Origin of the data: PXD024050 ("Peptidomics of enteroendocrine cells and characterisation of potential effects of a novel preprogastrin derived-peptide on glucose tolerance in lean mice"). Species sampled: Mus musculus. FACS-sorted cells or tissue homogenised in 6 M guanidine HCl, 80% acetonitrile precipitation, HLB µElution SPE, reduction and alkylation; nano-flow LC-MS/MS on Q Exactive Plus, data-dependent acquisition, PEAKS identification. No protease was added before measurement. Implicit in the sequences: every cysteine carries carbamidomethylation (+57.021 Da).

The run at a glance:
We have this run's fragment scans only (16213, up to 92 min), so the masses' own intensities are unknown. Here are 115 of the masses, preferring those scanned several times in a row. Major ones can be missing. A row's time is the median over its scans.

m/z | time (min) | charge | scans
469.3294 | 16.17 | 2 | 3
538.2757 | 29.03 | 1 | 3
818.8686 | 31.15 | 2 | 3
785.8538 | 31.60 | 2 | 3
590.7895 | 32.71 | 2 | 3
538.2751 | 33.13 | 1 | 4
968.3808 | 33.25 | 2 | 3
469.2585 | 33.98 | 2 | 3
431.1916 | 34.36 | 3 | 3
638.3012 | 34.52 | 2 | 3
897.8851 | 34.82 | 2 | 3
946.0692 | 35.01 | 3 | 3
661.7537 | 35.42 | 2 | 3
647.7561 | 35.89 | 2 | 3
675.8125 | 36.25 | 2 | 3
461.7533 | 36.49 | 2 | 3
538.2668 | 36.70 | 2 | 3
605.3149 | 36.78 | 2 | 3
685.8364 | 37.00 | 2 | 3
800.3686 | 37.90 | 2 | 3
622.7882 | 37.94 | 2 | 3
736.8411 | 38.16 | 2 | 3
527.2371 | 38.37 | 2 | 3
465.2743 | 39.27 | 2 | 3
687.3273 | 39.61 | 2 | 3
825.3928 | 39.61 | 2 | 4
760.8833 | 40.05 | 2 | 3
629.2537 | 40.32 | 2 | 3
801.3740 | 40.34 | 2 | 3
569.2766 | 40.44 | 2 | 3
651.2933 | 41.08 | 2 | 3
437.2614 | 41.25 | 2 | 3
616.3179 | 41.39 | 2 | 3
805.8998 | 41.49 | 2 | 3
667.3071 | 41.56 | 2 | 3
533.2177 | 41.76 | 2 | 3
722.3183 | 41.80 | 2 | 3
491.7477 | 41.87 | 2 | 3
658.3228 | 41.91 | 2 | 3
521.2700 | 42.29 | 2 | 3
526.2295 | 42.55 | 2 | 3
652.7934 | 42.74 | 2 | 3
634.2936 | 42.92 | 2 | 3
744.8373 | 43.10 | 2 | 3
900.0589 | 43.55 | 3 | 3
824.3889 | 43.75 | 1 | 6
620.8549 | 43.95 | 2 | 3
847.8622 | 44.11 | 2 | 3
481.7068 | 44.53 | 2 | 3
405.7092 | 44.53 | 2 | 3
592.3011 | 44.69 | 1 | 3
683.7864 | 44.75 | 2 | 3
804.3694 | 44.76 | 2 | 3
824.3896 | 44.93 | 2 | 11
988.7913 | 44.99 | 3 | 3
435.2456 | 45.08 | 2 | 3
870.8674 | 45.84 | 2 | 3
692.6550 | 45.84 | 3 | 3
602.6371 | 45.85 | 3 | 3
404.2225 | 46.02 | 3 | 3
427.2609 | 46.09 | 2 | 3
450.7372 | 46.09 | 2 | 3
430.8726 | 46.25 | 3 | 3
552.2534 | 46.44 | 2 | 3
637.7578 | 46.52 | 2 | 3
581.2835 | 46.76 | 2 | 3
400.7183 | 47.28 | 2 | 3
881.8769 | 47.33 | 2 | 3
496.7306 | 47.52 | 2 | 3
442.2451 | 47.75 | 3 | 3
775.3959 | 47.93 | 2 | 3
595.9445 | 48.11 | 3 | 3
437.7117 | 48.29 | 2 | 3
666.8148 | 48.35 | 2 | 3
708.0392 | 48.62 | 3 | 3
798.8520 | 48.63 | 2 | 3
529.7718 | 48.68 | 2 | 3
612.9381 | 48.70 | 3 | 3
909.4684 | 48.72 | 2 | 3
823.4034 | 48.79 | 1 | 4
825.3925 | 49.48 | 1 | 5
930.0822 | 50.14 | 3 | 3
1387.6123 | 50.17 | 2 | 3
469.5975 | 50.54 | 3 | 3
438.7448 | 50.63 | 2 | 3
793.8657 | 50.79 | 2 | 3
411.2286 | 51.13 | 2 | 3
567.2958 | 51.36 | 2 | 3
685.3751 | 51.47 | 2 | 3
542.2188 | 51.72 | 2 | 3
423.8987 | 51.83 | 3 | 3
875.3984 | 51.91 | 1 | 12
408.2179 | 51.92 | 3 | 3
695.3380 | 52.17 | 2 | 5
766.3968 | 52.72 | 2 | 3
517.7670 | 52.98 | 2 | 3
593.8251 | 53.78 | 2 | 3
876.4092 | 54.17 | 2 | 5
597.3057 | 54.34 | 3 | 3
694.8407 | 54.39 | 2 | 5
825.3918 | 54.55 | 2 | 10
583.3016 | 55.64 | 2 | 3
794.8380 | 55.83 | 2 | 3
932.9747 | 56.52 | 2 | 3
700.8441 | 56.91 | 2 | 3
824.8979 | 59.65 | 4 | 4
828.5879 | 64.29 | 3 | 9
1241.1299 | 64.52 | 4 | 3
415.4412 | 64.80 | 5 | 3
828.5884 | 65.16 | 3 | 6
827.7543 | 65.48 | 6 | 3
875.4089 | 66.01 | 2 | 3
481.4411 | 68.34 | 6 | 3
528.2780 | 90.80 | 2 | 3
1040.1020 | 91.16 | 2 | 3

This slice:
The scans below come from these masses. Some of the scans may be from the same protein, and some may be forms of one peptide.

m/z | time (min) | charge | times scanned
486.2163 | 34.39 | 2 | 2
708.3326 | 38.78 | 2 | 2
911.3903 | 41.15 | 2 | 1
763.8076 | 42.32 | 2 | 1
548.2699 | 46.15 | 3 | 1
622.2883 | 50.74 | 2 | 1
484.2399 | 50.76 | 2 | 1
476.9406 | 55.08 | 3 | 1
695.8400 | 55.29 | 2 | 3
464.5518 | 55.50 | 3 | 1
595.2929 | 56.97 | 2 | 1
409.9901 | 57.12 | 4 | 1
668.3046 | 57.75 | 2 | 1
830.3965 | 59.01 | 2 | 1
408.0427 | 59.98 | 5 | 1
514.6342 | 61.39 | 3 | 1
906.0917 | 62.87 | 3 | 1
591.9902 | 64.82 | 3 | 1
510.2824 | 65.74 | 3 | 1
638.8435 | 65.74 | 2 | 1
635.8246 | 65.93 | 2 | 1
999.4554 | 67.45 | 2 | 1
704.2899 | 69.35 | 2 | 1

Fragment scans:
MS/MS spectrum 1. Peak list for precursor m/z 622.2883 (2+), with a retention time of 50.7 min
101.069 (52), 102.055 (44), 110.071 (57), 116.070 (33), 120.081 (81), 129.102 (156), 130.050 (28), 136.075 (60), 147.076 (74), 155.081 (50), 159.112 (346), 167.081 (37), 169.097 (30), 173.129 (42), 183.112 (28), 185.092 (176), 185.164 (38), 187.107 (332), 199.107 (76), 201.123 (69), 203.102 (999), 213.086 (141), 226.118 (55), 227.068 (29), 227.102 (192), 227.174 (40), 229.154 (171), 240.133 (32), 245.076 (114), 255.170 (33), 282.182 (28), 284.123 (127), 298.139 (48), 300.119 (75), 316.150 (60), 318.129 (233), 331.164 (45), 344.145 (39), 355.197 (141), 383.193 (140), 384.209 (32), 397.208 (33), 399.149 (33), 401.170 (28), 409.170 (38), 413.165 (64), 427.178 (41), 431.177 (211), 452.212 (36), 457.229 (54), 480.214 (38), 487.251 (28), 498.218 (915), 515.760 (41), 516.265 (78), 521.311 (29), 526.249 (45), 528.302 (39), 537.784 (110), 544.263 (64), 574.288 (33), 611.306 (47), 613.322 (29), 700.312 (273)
Interpretation: SVEDLPEGVDPS
Posterior probability: 99%
Other candidates: n/a
Assignments: {"y2": 203.102, "int PEGVD": 498.218, "a2": 159.112, "b2": 187.107, "y7": 700.312, "y3": 318.129, "b4": 431.177, "int PE": 227.102, "y2-H2O": 185.092, "int DP": 213.086, "int PEGV": 383.193, "int PEG": 284.123, "int ED": 245.076, "a5": 516.265, "int PE-CO": 199.107, "y3-H2O": 300.119, "b4-H2O": 413.165, "b5": 544.263, "b3": 316.150, "int VEDL": 457.229, "b3-H2O": 298.139, "b5-H2O": 526.249, "immonium E": 102.055, "int VED": 344.145, "int LPEG": 397.208, "b2-H2O": 169.097, "int ED-H2O": 227.068}

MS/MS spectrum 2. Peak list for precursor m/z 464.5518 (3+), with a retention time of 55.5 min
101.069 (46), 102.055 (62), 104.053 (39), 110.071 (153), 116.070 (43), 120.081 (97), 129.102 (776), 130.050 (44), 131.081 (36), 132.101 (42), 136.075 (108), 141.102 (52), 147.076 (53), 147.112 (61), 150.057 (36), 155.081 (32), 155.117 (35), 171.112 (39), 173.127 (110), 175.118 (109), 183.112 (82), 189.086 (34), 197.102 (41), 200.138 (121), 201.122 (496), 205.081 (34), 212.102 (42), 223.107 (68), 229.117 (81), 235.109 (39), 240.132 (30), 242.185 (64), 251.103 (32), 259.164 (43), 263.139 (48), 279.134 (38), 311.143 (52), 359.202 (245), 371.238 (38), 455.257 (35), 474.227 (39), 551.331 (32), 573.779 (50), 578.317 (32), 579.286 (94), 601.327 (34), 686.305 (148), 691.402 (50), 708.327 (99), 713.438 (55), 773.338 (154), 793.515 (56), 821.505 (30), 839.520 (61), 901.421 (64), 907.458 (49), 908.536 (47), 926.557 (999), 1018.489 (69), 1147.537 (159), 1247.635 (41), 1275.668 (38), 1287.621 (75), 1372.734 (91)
Interpretation: DLDFKSPDDPSR
Posterior probability: 99%
Other candidates: n/a
Assignments: {"a2": 201.122, "y3": 359.202, "y7": 773.338, "y6": 686.305, "y1": 175.118, "immonium F": 120.081, "b2": 229.117, "y4": 474.227}

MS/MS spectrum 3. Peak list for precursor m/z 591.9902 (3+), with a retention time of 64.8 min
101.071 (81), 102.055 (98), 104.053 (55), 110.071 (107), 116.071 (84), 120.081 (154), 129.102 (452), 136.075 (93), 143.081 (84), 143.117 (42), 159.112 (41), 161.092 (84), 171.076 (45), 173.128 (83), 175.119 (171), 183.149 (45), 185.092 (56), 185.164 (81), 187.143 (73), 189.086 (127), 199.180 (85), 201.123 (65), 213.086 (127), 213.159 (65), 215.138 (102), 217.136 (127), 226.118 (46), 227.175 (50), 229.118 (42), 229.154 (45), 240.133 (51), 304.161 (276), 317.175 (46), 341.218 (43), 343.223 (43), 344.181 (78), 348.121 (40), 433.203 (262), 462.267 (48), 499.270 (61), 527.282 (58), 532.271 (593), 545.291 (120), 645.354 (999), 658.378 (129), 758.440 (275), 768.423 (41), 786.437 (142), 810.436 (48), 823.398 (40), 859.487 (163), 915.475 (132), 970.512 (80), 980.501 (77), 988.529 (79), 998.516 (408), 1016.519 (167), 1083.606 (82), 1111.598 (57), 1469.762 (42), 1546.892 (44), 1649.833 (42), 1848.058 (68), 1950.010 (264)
Interpretation: STEKVLQETILVEER
Posterior probability: 99%
Other candidates: n/a
Assignments: {"y5": 645.354, "y4": 532.271, "b9-H2O": 998.516, "y2": 304.161, "y6": 758.440, "y3": 433.203, "y1": 175.119, "b9": 1016.519, "y7": 859.487, "b7": 786.437, "b8": 915.475, "b6": 658.378, "b2": 189.086, "b5": 545.291, "int TI": 215.138, "immonium E": 102.055, "int IL-CO": 199.180, "a2": 161.092, "int VL-CO": 185.164, "immonium Q": 101.071, "y8-H2O": 970.512, "y8": 988.529, "int ETI": 344.181, "int TI-CO": 187.143, "int VE-CO": 201.123, "int VL": 213.159, "b5-H2O": 527.282, "b10-H2O": 1111.598, "int IL": 227.175, "b2-H2O": 171.076, "int VLQ": 341.218, "int VE": 229.118, "b7-H2O": 768.423}

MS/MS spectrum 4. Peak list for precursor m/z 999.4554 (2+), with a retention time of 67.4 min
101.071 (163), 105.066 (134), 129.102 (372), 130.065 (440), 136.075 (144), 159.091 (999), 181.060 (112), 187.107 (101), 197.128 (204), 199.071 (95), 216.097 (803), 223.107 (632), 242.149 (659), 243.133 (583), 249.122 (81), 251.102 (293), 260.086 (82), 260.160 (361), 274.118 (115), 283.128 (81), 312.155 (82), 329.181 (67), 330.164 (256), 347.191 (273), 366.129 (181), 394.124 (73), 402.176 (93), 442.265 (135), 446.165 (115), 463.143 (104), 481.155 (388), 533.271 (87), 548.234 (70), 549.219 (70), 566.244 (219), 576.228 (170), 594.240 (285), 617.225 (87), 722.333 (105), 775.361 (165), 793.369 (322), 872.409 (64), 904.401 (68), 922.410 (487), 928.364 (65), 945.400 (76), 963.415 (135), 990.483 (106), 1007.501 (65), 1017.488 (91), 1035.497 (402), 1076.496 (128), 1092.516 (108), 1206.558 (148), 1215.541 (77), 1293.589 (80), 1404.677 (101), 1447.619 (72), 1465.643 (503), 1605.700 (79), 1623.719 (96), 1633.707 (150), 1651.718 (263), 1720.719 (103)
Interpretation: SYDDLKAELGNSGDWSQI
Posterior probability: 99%
Other candidates: n/a
Assignments: {"immonium W": 159.091, "int SQ": 216.097, "y2-H2O": 242.149, "a2": 223.107, "y2-NH3": 243.133, "b14": 1465.643, "b8": 922.410, "b9": 1035.497, "b4": 481.155, "y2": 260.160, "b7": 793.369, "b2": 251.102, "b5": 594.240, "y3": 347.191, "b15": 1651.718, "y3-NH3": 330.164, "a5": 566.244, "b3": 366.129, "b5-H2O": 576.228, "b7-H2O": 775.361, "immonium Q": 101.071, "b15-H2O": 1633.707, "b11": 1206.558, "immonium Y": 136.075, "y9": 963.415, "int LKAE": 442.265, "y10": 1076.496, "int WS": 274.118, "int SGDW": 446.165, "b10": 1092.516, "b6": 722.333, "b4-H2O": 463.143, "y13": 1404.677, "a15": 1623.719, "int WSQ": 402.176, "b9-H2O": 1017.488, "y4": 533.271, "int SGD": 260.086, "b12": 1293.589, "y9-H2O": 945.400, "int YDD": 394.124, "b14-H2O": 1447.619, "b8-H2O": 904.401, "y3-H2O": 329.181, "a9": 1007.501}

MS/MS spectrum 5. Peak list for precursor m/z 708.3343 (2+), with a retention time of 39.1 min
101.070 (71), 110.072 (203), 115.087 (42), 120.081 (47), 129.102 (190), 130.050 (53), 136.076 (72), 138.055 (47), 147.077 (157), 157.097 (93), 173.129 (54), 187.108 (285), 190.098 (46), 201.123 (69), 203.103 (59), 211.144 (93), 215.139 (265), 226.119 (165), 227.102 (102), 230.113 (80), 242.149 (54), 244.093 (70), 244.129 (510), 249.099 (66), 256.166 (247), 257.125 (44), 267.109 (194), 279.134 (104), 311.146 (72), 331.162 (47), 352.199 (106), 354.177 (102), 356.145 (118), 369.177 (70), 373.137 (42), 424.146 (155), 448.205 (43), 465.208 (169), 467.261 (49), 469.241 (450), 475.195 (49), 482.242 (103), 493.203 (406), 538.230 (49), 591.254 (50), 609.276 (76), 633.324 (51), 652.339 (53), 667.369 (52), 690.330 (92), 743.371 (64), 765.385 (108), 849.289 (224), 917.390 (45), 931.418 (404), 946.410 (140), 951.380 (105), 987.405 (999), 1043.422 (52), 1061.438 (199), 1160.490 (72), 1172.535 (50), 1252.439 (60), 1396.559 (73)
Interpretation: VGVVDGEKEGDSPQ
Posterior probability: 99%
Other candidates: n/a
Assignments: {"y2": 244.129, "b3": 256.166, "y10": 1061.438, "a2": 129.102, "y2-H2O": 226.119, "y1": 147.077, "y9": 946.410, "y2-NH3": 227.102, "b2": 157.097, "immonium Q": 101.070, "y1-NH3": 130.050, "y10-H2O": 1043.422, "b12": 1172.535, "y3": 331.162}

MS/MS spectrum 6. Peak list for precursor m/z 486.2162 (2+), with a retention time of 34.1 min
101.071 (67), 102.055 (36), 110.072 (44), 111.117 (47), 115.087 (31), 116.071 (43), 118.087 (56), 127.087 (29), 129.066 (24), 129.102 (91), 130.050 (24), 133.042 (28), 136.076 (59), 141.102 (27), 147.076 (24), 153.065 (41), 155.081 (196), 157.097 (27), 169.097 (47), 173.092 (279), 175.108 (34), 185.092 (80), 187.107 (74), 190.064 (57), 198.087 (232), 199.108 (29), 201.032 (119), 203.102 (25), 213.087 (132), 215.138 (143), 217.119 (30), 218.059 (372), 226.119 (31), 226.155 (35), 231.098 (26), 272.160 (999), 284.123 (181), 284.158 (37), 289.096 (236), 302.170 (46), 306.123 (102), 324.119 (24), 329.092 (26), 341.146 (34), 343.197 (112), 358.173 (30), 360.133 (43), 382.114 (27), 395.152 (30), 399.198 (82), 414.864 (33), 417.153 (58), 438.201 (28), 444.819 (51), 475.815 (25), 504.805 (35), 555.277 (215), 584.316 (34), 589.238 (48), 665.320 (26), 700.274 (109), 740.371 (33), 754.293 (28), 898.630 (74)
Interpretation: GCAQPDAPGV
Posterior probability: 98%
Other candidates: n/a
Assignments: {"y3": 272.160, "b2": 218.059, "b3": 289.096, "y6": 555.277, "int PG": 155.081, "int PDA": 284.123, "int PD": 213.087, "y4": 343.197, "b7": 700.274, "int PD-CO": 185.092, "immonium Q": 101.071, "b4": 417.153, "a2": 190.064, "y1": 118.087, "int AP": 169.097, "int CAQ": 360.133, "int QPD": 341.146, "y2": 175.108, "int QP": 226.119, "int PG-CO": 127.087, "immonium C(cam)": 133.042, "int PDAPG": 438.201, "int AP-CO": 141.102, "y2-H2O": 157.097, "y7-H2O": 665.320}

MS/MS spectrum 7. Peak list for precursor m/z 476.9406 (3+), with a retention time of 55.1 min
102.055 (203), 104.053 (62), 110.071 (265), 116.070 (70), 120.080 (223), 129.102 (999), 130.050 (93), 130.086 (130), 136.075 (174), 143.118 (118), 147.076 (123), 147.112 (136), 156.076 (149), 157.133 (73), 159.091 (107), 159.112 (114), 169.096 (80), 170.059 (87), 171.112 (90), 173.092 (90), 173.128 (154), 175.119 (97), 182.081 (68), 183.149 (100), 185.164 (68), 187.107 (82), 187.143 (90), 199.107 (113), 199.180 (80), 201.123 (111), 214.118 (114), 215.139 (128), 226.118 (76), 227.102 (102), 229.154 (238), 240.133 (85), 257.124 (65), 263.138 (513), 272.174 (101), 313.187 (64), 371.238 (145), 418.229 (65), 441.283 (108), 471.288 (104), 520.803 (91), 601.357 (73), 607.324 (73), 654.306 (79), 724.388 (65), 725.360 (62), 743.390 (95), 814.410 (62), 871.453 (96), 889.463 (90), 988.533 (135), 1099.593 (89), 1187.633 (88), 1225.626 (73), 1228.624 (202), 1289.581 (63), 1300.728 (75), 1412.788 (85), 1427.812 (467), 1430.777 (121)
Interpretation: KVNVVEQEKIDK
Posterior probability: 90%
Other candidates: n/a
Assignments: {"y1-H2O": 129.102, "immonium E": 102.055, "y1": 147.112, "y8": 988.533, "y1-NH3": 130.086, "b4": 441.283, "y7-H2O": 871.453, "y6-NH3": 743.390, "y7": 889.463}

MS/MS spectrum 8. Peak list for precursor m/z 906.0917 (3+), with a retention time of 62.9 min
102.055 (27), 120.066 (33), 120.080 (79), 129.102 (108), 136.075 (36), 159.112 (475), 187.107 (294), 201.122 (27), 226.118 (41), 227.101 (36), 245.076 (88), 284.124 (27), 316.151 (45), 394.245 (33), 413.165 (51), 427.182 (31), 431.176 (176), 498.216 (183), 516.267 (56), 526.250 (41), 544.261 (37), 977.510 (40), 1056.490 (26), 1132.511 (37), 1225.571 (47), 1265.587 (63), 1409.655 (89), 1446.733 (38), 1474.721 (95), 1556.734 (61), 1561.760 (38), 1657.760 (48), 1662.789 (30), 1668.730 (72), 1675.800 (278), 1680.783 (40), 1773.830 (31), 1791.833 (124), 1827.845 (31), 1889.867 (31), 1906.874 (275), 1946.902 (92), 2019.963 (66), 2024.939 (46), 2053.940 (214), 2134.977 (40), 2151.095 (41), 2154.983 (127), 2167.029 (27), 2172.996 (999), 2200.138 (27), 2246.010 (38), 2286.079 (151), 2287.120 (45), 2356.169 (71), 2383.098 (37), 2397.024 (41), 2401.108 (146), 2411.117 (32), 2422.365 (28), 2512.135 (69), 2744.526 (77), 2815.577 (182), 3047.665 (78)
Compared with scan 1, the neutral mass is about 1472.69 Da heavier. The peaks in common include scan 1's b2, b3, b4 and b5. Shifted by that mass: scan 1's y2 to 1675.800 (y14 here), y7 to 2172.996 (y19 here).
Interpretation: SVEDLPEGVDPSRKEEHLSTEDFT
Posterior probability: 90%
Other candidates: n/a
Assignments: {"y19": 2172.996, "a2": 159.112, "b2": 187.107, "y14": 1675.800, "int PEGVD": 498.216, "b4": 431.176, "y20": 2286.079, "y21": 2401.108, "y19-H2O": 2154.983, "y17": 1946.902, "int ED": 245.076, "immonium F": 120.080, "y22-H2O": 2512.135, "y22²⁺": 1265.587, "a5": 516.267, "b4-H2O": 413.165, "y14-H2O": 1657.760, "b12": 1225.571, "b3": 316.151, "b5-H2O": 526.250, "y21-H2O": 2383.098, "b5": 544.261, "int PE": 227.101, "y1": 120.066, "y16": 1889.867, "int PEG": 284.124, "y1-H2O": 102.055, "int LS": 201.122}

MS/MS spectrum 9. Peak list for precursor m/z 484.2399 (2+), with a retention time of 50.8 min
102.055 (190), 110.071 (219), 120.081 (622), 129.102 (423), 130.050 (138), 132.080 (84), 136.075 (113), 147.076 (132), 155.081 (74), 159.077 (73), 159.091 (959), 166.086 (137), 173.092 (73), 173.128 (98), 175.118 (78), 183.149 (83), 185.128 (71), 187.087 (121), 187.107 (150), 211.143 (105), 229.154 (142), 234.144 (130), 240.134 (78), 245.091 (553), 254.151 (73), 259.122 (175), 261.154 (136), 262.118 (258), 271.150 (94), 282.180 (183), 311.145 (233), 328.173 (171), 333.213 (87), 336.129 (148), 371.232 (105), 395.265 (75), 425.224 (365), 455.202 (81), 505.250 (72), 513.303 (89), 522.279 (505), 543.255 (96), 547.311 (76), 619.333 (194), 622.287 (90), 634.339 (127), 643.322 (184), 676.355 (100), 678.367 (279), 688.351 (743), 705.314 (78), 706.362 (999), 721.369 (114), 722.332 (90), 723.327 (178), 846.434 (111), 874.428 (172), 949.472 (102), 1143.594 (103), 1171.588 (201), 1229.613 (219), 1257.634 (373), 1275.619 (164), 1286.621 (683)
Interpretation: unassigned

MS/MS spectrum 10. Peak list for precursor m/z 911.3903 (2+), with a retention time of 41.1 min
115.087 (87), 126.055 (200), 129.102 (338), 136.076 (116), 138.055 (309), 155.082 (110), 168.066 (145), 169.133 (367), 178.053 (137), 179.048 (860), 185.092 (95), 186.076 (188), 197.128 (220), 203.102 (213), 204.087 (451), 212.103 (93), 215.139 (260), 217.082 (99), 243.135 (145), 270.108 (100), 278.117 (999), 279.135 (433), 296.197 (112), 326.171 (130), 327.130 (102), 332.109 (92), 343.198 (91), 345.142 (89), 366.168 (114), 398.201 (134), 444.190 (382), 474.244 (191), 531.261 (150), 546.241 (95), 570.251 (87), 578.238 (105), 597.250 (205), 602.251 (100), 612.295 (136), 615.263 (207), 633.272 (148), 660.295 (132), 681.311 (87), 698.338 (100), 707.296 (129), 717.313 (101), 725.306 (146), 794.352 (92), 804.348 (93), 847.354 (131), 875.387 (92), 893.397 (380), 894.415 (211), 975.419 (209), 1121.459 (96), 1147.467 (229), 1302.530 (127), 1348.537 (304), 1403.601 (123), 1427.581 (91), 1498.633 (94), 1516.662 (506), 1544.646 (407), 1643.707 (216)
Interpretation: LEGGKDSCQGDSGGPVVC
Posterior probability: 90%
Other candidates: n/a
Assignments: {"y2": 278.117, "y1": 179.048, "a16": 1516.662, "b16": 1544.646, "b14": 1348.537, "a2": 215.139, "b11": 1147.467, "b17": 1643.707, "b9": 975.419, "y4": 474.244, "y5": 531.261, "b2": 243.135, "b8": 847.354, "int PVV": 296.197, "int GGP": 212.103, "b15-H2O": 1427.581}

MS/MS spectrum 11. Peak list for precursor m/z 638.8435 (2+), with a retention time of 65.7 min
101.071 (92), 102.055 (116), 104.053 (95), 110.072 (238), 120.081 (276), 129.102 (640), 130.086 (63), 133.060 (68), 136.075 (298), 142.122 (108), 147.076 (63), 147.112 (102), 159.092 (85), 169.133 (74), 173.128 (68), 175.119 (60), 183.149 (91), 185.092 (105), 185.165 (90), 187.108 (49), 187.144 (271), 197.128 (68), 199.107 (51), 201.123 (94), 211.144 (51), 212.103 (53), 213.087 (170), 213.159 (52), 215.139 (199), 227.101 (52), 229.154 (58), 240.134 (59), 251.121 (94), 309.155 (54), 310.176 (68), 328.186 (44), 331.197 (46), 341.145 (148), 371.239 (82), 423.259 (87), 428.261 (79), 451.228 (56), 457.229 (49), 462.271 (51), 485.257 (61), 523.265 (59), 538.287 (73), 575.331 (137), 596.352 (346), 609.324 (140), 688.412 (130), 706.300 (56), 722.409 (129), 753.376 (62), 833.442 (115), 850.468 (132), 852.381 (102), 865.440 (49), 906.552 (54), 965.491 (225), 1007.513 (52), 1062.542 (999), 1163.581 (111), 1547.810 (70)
Interpretation: ITPDQLADLYK
Posterior probability: 99%
Other candidates: n/a
Assignments: {"y9": 1062.542, "y1-H2O": 129.102, "immonium Y": 136.075, "a2": 187.144, "y8": 965.491, "b2": 215.139, "int PDQ": 341.145, "y5": 609.324, "y7": 850.468, "y6": 722.409, "y7-NH3": 833.442, "y1": 147.112, "immonium Q": 101.071, "y3": 423.259, "y4": 538.287, "b2-H2O": 197.128, "y2": 310.176, "y1-NH3": 130.086, "y9-NH3²⁺": 523.265}

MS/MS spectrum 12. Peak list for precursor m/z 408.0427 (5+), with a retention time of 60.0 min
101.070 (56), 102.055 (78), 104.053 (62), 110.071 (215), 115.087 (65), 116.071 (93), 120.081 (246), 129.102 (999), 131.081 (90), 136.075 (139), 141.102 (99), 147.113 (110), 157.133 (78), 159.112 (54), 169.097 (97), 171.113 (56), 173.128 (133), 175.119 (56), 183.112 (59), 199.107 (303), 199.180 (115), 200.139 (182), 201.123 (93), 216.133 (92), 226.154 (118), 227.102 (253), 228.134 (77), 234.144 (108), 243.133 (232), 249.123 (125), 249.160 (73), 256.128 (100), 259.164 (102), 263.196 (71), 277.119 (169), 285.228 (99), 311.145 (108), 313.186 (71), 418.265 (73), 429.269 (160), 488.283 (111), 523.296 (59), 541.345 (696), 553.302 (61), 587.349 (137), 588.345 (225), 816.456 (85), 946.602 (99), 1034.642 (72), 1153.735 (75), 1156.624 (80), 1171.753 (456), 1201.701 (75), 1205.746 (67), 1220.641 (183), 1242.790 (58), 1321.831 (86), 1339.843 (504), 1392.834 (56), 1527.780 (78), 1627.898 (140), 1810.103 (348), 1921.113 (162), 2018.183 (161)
Interpretation: PEPSKSAPAPKKGSKKAISK
Posterior probability: 90%
Other candidates: n/a
Assignments: {"y1-H2O": 129.102, "y13": 1339.843, "y11": 1171.753, "y18": 1810.103, "a2": 199.107, "b2": 227.102, "y19-H2O": 1921.113, "y1": 147.113, "y2": 234.144, "int SAP": 256.128, "y9": 946.602, "y4-NH3²⁺": 201.123, "y2-H2O": 216.133, "y13-H2O": 1321.831, "immonium E": 102.055, "y11-H2O": 1153.735, "y4": 418.265, "int PSK": 313.186, "y12": 1242.790}

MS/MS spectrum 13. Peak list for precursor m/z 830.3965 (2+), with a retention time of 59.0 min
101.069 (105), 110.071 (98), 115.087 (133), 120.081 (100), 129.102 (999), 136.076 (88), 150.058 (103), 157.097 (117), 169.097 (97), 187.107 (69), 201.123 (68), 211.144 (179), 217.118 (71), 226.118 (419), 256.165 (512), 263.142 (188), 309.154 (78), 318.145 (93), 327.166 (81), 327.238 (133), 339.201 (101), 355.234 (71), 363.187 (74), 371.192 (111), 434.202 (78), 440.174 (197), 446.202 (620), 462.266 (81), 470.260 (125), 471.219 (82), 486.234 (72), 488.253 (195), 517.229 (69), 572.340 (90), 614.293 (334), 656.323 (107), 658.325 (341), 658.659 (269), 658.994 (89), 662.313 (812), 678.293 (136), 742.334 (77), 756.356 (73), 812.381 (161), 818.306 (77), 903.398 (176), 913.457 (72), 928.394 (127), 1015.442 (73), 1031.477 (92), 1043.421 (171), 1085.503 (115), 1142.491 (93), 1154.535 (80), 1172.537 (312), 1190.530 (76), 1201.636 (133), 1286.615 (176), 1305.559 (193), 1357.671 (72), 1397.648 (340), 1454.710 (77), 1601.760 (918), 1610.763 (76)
Compared with scan 5, this peptide measures about 244.12 Da heavier. Recurring here: scan 5's b2, b3 and b12. Shifted by that mass: that scan's y2 to 488.253 (y4 here), y9 to 1190.530 (y11 here), y10 to 1305.559 (y12 here).
Interpretation: VGVVDGEKEGDSPQLM
Posterior probability: 99%
Other candidates: n/a
Assignments: {"a2": 129.102, "b3": 256.165, "b14": 1397.648, "b12": 1172.537, "y4": 488.253, "y12": 1305.559, "y2": 263.142, "a4": 327.238, "b5": 470.260, "b2": 157.097, "b11": 1085.503, "int GVVD": 371.192, "b7": 656.323, "immonium Q": 101.069, "y1": 150.058, "int PQL": 339.201, "b12-H2O": 1154.535, "y11": 1190.530, "b9": 913.457, "b4": 355.234}

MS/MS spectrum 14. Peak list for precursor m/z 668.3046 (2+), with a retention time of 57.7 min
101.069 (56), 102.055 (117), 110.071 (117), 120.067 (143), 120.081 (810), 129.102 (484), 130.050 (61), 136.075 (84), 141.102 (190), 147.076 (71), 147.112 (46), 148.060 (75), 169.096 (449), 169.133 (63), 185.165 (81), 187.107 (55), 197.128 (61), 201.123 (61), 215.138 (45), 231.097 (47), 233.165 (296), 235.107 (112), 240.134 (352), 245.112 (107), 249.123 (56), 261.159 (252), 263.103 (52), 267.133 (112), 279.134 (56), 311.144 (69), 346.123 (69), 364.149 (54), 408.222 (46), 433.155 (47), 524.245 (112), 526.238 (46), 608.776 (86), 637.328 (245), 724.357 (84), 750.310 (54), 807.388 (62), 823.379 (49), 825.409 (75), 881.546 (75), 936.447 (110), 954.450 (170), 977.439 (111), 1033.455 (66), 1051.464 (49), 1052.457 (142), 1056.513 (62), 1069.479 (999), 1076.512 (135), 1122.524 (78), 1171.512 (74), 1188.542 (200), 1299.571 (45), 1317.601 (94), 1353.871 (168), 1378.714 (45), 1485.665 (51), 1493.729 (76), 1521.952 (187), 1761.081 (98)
Interpretation: KEEHLSTEDFT
Posterior probability: 99%
Other candidates: n/a
Assignments: {"b9": 1069.479, "immonium F": 120.081, "b2-H2O": 240.134, "b5": 637.328, "b8": 954.450, "y1": 120.067, "b9-NH3": 1052.457, "y1-H2O": 102.055, "immonium H": 110.071, "y2": 267.133, "b4": 524.245, "int DF-CO": 235.107, "b8-H2O": 936.447, "b10²⁺": 608.776, "b6": 724.357, "b7": 825.409, "int TED": 346.123, "int LS": 201.123, "y2-H2O": 249.123, "y3-H2O": 364.149, "int DF": 263.103, "b9-H2O": 1051.464, "int TE": 231.097, "int STED": 433.155, "b9-H2O²⁺": 526.238}

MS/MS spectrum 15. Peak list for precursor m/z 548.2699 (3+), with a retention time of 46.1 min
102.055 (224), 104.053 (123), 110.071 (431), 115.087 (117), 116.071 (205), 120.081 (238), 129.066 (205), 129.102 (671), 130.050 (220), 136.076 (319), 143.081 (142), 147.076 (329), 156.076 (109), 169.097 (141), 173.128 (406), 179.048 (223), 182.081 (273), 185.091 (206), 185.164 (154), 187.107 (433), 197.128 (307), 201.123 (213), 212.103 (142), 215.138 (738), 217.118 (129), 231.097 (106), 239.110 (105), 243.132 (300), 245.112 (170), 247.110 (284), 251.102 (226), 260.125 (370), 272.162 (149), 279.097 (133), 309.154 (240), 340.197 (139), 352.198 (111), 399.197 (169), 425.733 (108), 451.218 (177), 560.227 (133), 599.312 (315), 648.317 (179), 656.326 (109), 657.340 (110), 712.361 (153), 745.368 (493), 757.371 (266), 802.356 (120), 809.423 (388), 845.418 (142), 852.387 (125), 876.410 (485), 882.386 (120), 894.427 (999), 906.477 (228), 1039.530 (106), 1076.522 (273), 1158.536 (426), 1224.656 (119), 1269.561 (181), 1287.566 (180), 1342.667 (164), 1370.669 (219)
Interpretation: unknown

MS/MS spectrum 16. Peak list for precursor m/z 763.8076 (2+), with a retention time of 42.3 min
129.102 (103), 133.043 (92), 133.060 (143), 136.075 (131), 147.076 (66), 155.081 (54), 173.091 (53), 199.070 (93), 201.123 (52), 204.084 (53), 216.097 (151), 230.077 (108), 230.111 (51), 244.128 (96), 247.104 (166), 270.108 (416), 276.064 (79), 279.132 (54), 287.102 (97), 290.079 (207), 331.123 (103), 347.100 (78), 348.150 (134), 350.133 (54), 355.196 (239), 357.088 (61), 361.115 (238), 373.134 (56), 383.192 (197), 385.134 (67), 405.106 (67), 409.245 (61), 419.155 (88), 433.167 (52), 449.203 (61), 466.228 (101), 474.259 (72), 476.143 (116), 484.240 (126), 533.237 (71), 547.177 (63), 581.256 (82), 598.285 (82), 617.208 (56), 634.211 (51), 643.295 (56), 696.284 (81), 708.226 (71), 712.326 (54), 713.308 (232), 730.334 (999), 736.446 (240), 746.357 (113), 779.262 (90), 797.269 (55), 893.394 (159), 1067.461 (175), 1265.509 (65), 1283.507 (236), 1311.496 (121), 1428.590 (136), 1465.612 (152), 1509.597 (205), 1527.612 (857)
Interpretation: ADCEASYPGDITNN
Posterior probability: 99%
Other candidates: n/a
Assignments: {"y7": 730.334, "int PGD": 270.108, "int CEA": 361.115, "y7-NH3": 713.308, "int PGDI": 383.192, "y2": 247.104, "y8": 893.394, "y1": 133.060, "y3": 348.150, "immonium Y": 136.075, "int PGDIT": 484.240, "b4": 476.143, "y2-NH3": 230.077, "y3-NH3": 331.123, "immonium C(cam)": 133.043, "b7-H2O": 779.262, "int PGDITN": 598.285, "b3": 347.100, "int DCE": 405.106, "b5": 547.177, "b7": 797.269, "y7-H2O": 712.326, "int YPGD": 433.167, "b6": 634.211}

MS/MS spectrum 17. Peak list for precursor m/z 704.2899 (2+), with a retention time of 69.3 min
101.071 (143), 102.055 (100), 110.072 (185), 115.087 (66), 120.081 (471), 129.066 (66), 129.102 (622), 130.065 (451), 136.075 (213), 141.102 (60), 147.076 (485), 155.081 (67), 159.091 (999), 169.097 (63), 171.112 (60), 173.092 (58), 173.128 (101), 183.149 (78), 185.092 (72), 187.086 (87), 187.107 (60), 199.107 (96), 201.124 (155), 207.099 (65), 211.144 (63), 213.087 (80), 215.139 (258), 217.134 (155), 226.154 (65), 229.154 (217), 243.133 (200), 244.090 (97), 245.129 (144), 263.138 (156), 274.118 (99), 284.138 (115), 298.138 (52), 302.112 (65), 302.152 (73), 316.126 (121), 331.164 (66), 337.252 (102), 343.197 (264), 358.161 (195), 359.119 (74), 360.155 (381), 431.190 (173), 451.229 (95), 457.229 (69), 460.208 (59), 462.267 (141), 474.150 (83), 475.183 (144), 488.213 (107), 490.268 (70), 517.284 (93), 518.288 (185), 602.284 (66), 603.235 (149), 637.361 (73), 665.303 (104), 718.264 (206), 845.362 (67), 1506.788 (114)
Interpretation: IEDPFDQDDWGA
Posterior probability: 90%
Other candidates: n/a
Assignments: {"immonium W": 159.091, "y2": 147.076, "immonium F": 120.081, "int DPF": 360.155, "a2": 215.139, "int PFDQDD": 718.264, "b2": 243.133, "b3": 358.161, "int DPFD": 475.183, "immonium Q": 101.071, "int PFDQ": 488.213, "immonium E": 102.055, "int DQD": 359.119, "b7": 845.362, "y2-H2O": 129.066, "b5": 602.284}

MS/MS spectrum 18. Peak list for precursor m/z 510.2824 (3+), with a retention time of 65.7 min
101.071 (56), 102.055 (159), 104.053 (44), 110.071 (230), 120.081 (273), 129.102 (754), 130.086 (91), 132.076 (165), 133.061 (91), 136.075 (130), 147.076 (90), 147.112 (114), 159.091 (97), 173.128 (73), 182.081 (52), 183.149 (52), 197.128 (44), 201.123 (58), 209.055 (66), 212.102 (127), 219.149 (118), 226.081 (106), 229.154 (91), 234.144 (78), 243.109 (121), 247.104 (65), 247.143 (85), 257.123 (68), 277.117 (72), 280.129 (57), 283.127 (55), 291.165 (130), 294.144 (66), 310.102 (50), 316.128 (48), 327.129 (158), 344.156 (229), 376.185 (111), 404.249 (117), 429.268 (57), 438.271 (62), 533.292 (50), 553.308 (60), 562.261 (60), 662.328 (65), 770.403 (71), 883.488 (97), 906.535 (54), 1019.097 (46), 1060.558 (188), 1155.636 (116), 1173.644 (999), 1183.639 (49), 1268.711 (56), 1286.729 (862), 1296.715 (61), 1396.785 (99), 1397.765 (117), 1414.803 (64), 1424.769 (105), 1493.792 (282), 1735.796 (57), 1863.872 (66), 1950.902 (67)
Interpretation: NQILRIEEELGSK
Posterior probability: 99%
Other candidates: n/a
Assignments: {"y10": 1173.644, "y11": 1286.729, "y1-H2O": 129.102, "y9": 1060.558, "immonium E": 102.055, "y3": 291.165, "b2": 243.109, "y12-NH3": 1397.765, "y4": 404.249, "y10-H2O": 1155.636, "y1": 147.112, "b2-NH3": 226.081, "y12-H2O": 1396.785, "y1-NH3": 130.086, "y2": 234.144, "y6": 662.328, "immonium Q": 101.071, "y11-H2O": 1268.711, "y5": 533.292}

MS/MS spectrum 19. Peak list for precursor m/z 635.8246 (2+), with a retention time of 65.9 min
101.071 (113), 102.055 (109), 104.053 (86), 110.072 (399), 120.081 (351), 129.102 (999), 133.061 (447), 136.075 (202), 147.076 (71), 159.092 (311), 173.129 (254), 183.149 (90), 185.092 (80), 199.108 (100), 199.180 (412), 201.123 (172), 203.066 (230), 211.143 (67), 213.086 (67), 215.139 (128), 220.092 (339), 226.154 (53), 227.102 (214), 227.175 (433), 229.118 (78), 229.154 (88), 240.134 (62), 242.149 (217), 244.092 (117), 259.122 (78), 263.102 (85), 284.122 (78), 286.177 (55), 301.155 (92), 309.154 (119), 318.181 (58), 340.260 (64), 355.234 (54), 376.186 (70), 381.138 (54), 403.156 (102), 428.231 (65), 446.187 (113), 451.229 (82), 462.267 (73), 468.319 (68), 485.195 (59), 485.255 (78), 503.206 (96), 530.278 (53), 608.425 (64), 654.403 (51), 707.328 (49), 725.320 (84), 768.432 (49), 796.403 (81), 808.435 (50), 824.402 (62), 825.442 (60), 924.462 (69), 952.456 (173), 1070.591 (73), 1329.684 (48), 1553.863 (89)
Interpretation: LIIQWNGPESN
Posterior probability: 99%
Other candidates: n/a
Assignments: {"y1": 133.061, "b2": 227.175, "a2": 199.180, "y2": 220.092, "immonium W": 159.092, "y2-NH3": 203.066, "y4": 446.187, "immonium Q": 101.071, "immonium E": 102.055, "y5": 503.206, "int GPE": 284.122, "b4": 468.319, "int IQW": 428.231, "b3": 340.260, "y5-H2O": 485.195, "int IIQ": 355.234, "b5": 654.403, "b7-NH3": 808.435, "b6": 768.432}

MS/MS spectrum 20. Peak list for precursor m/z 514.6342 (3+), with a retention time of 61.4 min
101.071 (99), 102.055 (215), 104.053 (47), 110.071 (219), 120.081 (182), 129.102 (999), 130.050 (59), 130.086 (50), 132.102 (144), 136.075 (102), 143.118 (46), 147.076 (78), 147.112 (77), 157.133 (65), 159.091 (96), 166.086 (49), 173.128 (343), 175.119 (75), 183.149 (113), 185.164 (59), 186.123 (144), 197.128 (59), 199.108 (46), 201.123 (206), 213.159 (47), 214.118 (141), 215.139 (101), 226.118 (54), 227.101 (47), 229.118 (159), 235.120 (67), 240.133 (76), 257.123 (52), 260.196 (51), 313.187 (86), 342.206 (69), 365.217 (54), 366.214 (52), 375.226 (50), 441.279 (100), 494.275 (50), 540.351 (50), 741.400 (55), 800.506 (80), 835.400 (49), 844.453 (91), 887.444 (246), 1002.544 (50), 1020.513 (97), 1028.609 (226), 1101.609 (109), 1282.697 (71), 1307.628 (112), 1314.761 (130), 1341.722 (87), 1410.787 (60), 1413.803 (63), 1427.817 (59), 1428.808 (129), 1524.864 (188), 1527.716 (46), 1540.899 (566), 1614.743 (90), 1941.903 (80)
Against scan 7, the neutral mass is about 113.08 Da heavier. The peaks in common include scan 7's b4. Shifted by that mass: that scan's y1 to 260.196 (y2 here), y7 to 1002.544 (y8 here), y8 to 1101.609 (y9 here).
Interpretation: KVNVVEQEKIDKL
Posterior probability: 90%
Other candidates: n/a
Assignments: {"immonium E": 102.055, "y1": 132.102, "y9": 1101.609, "b4": 441.279, "immonium Q": 101.071, "b11": 1282.697, "y12": 1413.803, "b12": 1410.787, "y2": 260.196, "y3": 375.226, "y8": 1002.544, "b5": 540.351}

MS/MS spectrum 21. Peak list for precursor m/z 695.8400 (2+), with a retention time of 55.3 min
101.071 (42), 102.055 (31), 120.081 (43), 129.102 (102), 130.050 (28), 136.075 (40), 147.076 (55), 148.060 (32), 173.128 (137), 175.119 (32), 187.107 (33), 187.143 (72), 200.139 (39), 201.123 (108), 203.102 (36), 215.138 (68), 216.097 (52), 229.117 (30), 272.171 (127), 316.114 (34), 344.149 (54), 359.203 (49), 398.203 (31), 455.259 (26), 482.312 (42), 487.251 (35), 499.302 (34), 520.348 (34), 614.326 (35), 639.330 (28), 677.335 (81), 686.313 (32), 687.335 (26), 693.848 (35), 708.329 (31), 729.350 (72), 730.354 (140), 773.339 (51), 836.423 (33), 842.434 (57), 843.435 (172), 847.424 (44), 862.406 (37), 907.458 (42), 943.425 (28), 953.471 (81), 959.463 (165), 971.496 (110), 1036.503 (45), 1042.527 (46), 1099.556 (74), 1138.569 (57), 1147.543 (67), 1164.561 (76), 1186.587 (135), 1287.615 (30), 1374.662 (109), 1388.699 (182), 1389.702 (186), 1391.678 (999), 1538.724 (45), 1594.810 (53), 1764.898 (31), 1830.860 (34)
Interpretation: TAPGAYPGPTAPGAY
Posterior probability: 55%
Other candidates: anything else [45%]
Assignments: {"b13": 1138.569, "immonium Y": 136.075, "b5": 398.203, "precursor-NH3²⁺": 687.335}

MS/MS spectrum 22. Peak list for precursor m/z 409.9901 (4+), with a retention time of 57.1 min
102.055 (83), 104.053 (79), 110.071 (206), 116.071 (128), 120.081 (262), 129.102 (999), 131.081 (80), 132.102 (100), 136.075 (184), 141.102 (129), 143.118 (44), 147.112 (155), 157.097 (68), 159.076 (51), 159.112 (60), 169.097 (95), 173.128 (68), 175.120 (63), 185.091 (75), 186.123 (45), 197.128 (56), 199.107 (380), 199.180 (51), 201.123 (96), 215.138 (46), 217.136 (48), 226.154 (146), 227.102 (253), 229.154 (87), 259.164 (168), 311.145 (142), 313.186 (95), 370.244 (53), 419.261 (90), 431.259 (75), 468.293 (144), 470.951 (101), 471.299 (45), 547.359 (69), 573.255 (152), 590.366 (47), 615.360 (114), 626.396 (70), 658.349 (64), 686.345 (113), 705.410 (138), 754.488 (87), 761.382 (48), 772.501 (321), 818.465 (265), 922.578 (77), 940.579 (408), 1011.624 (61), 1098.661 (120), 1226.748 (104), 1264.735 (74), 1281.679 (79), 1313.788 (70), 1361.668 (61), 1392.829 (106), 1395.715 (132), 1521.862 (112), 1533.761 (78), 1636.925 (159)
Against scan 12, the neutral mass is about 399.25 Da lighter. The peaks in common include scan 12's b2 and y1. Moved by the same mass: that scan's y9 to 547.359 (y5 here), y11 to 772.501 (y7 here), y13 to 940.579 (y9 here).
Interpretation: PEPSKSAPAPKKGSKK
Posterior probability: 99%
Other candidates: n/a
Assignments: {"y1-H2O": 129.102, "y9": 940.579, "a2": 199.107, "y7": 772.501, "b2": 227.102, "precursor": 1636.925, "y1": 147.112, "y11": 1098.661, "y15-H2O": 1521.862, "y14-H2O": 1392.829, "y12": 1226.748, "y14³⁺": 470.951, "int PSK": 313.186, "y4": 419.261, "y7-H2O": 754.488, "immonium E": 102.055, "y9-H2O": 922.578, "int PKKGSK": 626.396, "y13": 1313.788, "y5": 547.359, "y10": 1011.624}

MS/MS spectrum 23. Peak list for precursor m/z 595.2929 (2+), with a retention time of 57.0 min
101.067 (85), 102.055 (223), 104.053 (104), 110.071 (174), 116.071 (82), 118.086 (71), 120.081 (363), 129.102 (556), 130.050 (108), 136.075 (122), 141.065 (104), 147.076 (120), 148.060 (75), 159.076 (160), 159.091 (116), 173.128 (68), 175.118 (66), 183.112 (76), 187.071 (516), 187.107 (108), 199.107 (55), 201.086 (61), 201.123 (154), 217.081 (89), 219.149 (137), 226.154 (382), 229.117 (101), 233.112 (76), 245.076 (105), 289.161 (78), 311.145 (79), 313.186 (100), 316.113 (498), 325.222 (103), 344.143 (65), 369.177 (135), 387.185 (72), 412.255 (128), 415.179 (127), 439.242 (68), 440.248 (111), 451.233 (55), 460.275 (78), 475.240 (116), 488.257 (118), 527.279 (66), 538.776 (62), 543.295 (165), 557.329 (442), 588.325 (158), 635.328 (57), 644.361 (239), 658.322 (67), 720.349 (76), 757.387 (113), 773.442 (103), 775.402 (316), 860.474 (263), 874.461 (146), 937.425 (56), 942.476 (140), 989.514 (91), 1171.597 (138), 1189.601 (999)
Interpretation: ADEVMSPKVDV
Posterior probability: 99%
Other candidates: n/a
Assignments: {"b2": 187.071, "b3": 316.113, "y5": 557.329, "y7": 775.402, "y6": 644.361, "immonium E": 102.055, "a2": 159.076, "y8": 874.461, "int SPKV": 412.255, "b4": 415.179, "y7-H2O": 757.387, "int PKVD": 440.248, "immonium M": 104.053, "int PKV": 325.222, "int SPK": 313.186, "y4": 460.275, "y2": 233.112, "a4": 387.185, "y1": 118.086, "int DEV": 344.143}

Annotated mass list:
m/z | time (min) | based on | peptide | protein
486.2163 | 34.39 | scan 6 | GCAQPDAPGV | Prss2
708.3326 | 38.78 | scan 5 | VGVVDGEKEGDSPQ | Vil1
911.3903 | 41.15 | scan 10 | LEGGKDSCQGDSGGPVVC | Prss2 (or a close relative)
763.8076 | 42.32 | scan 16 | ADCEASYPGDITNN | Prss2
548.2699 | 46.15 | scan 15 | unknown | -
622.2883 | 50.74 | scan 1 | SVEDLPEGVDPS | Vil1
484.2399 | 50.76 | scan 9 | unknown | -
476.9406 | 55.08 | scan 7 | KVNVVEQEKIDK | Eno1
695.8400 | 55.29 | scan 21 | TAPGAYPGPTAPGAY (uncertain) | Lgals3, if the peptide is right
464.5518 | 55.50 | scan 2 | DLDFKSPDDPSR | Eno1
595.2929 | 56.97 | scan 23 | ADEVMSPKVDV | Vil1
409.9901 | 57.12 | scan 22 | PEPSKSAPAPKKGSKK | H2bc3
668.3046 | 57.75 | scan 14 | KEEHLSTEDFT | Vil1
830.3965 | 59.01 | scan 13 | VGVVDGEKEGDSPQLM | Vil1
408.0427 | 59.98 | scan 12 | PEPSKSAPAPKKGSKKAISK | H2bc3
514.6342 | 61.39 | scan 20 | KVNVVEQEKIDKL | Eno1
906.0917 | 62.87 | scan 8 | SVEDLPEGVDPSRKEEHLSTEDFT | Vil1
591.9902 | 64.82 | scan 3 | STEKVLQETILVEER | Epb41l3
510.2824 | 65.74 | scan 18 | NQILRIEEELGSK | Eno1
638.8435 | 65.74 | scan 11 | ITPDQLADLYK | Eno1
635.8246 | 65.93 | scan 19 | LIIQWNGPESN | Vil1
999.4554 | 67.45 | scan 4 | SYDDLKAELGNSGDWSQI | Vil1
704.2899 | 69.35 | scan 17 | IEDPFDQDDWGA | Eno1

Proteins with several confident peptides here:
- Scans 1, 4, 5, 8, 13, 14, 19 and 23: 8 peptides of Villin-1 (Vil1, Q62468). These scans cover residues 173-183, 208-223, 724-752 and 776-799 of its 827 residues.
- Scans 2, 7, 11, 17, 18 and 20: 6 peptides of Alpha-enolase (Eno1, P17182). These scans cover residues 81-93, 258-269, 271-281, 292-303 and 408-420 of its 434 residues.
- Scans 6, 10 and 16: 3 peptides of Anionic trypsin-2 (Prss2, P07146). These scans cover residues 169-182, 189-206 and 219-228 of its 246 residues. 1 of the peptides could also come from a close relative.
- Scans 12 and 22: 2 peptides of Histone H2B type 1-B (H2bc3, Q64475). These scans cover residues 2-21 of its 126 residues.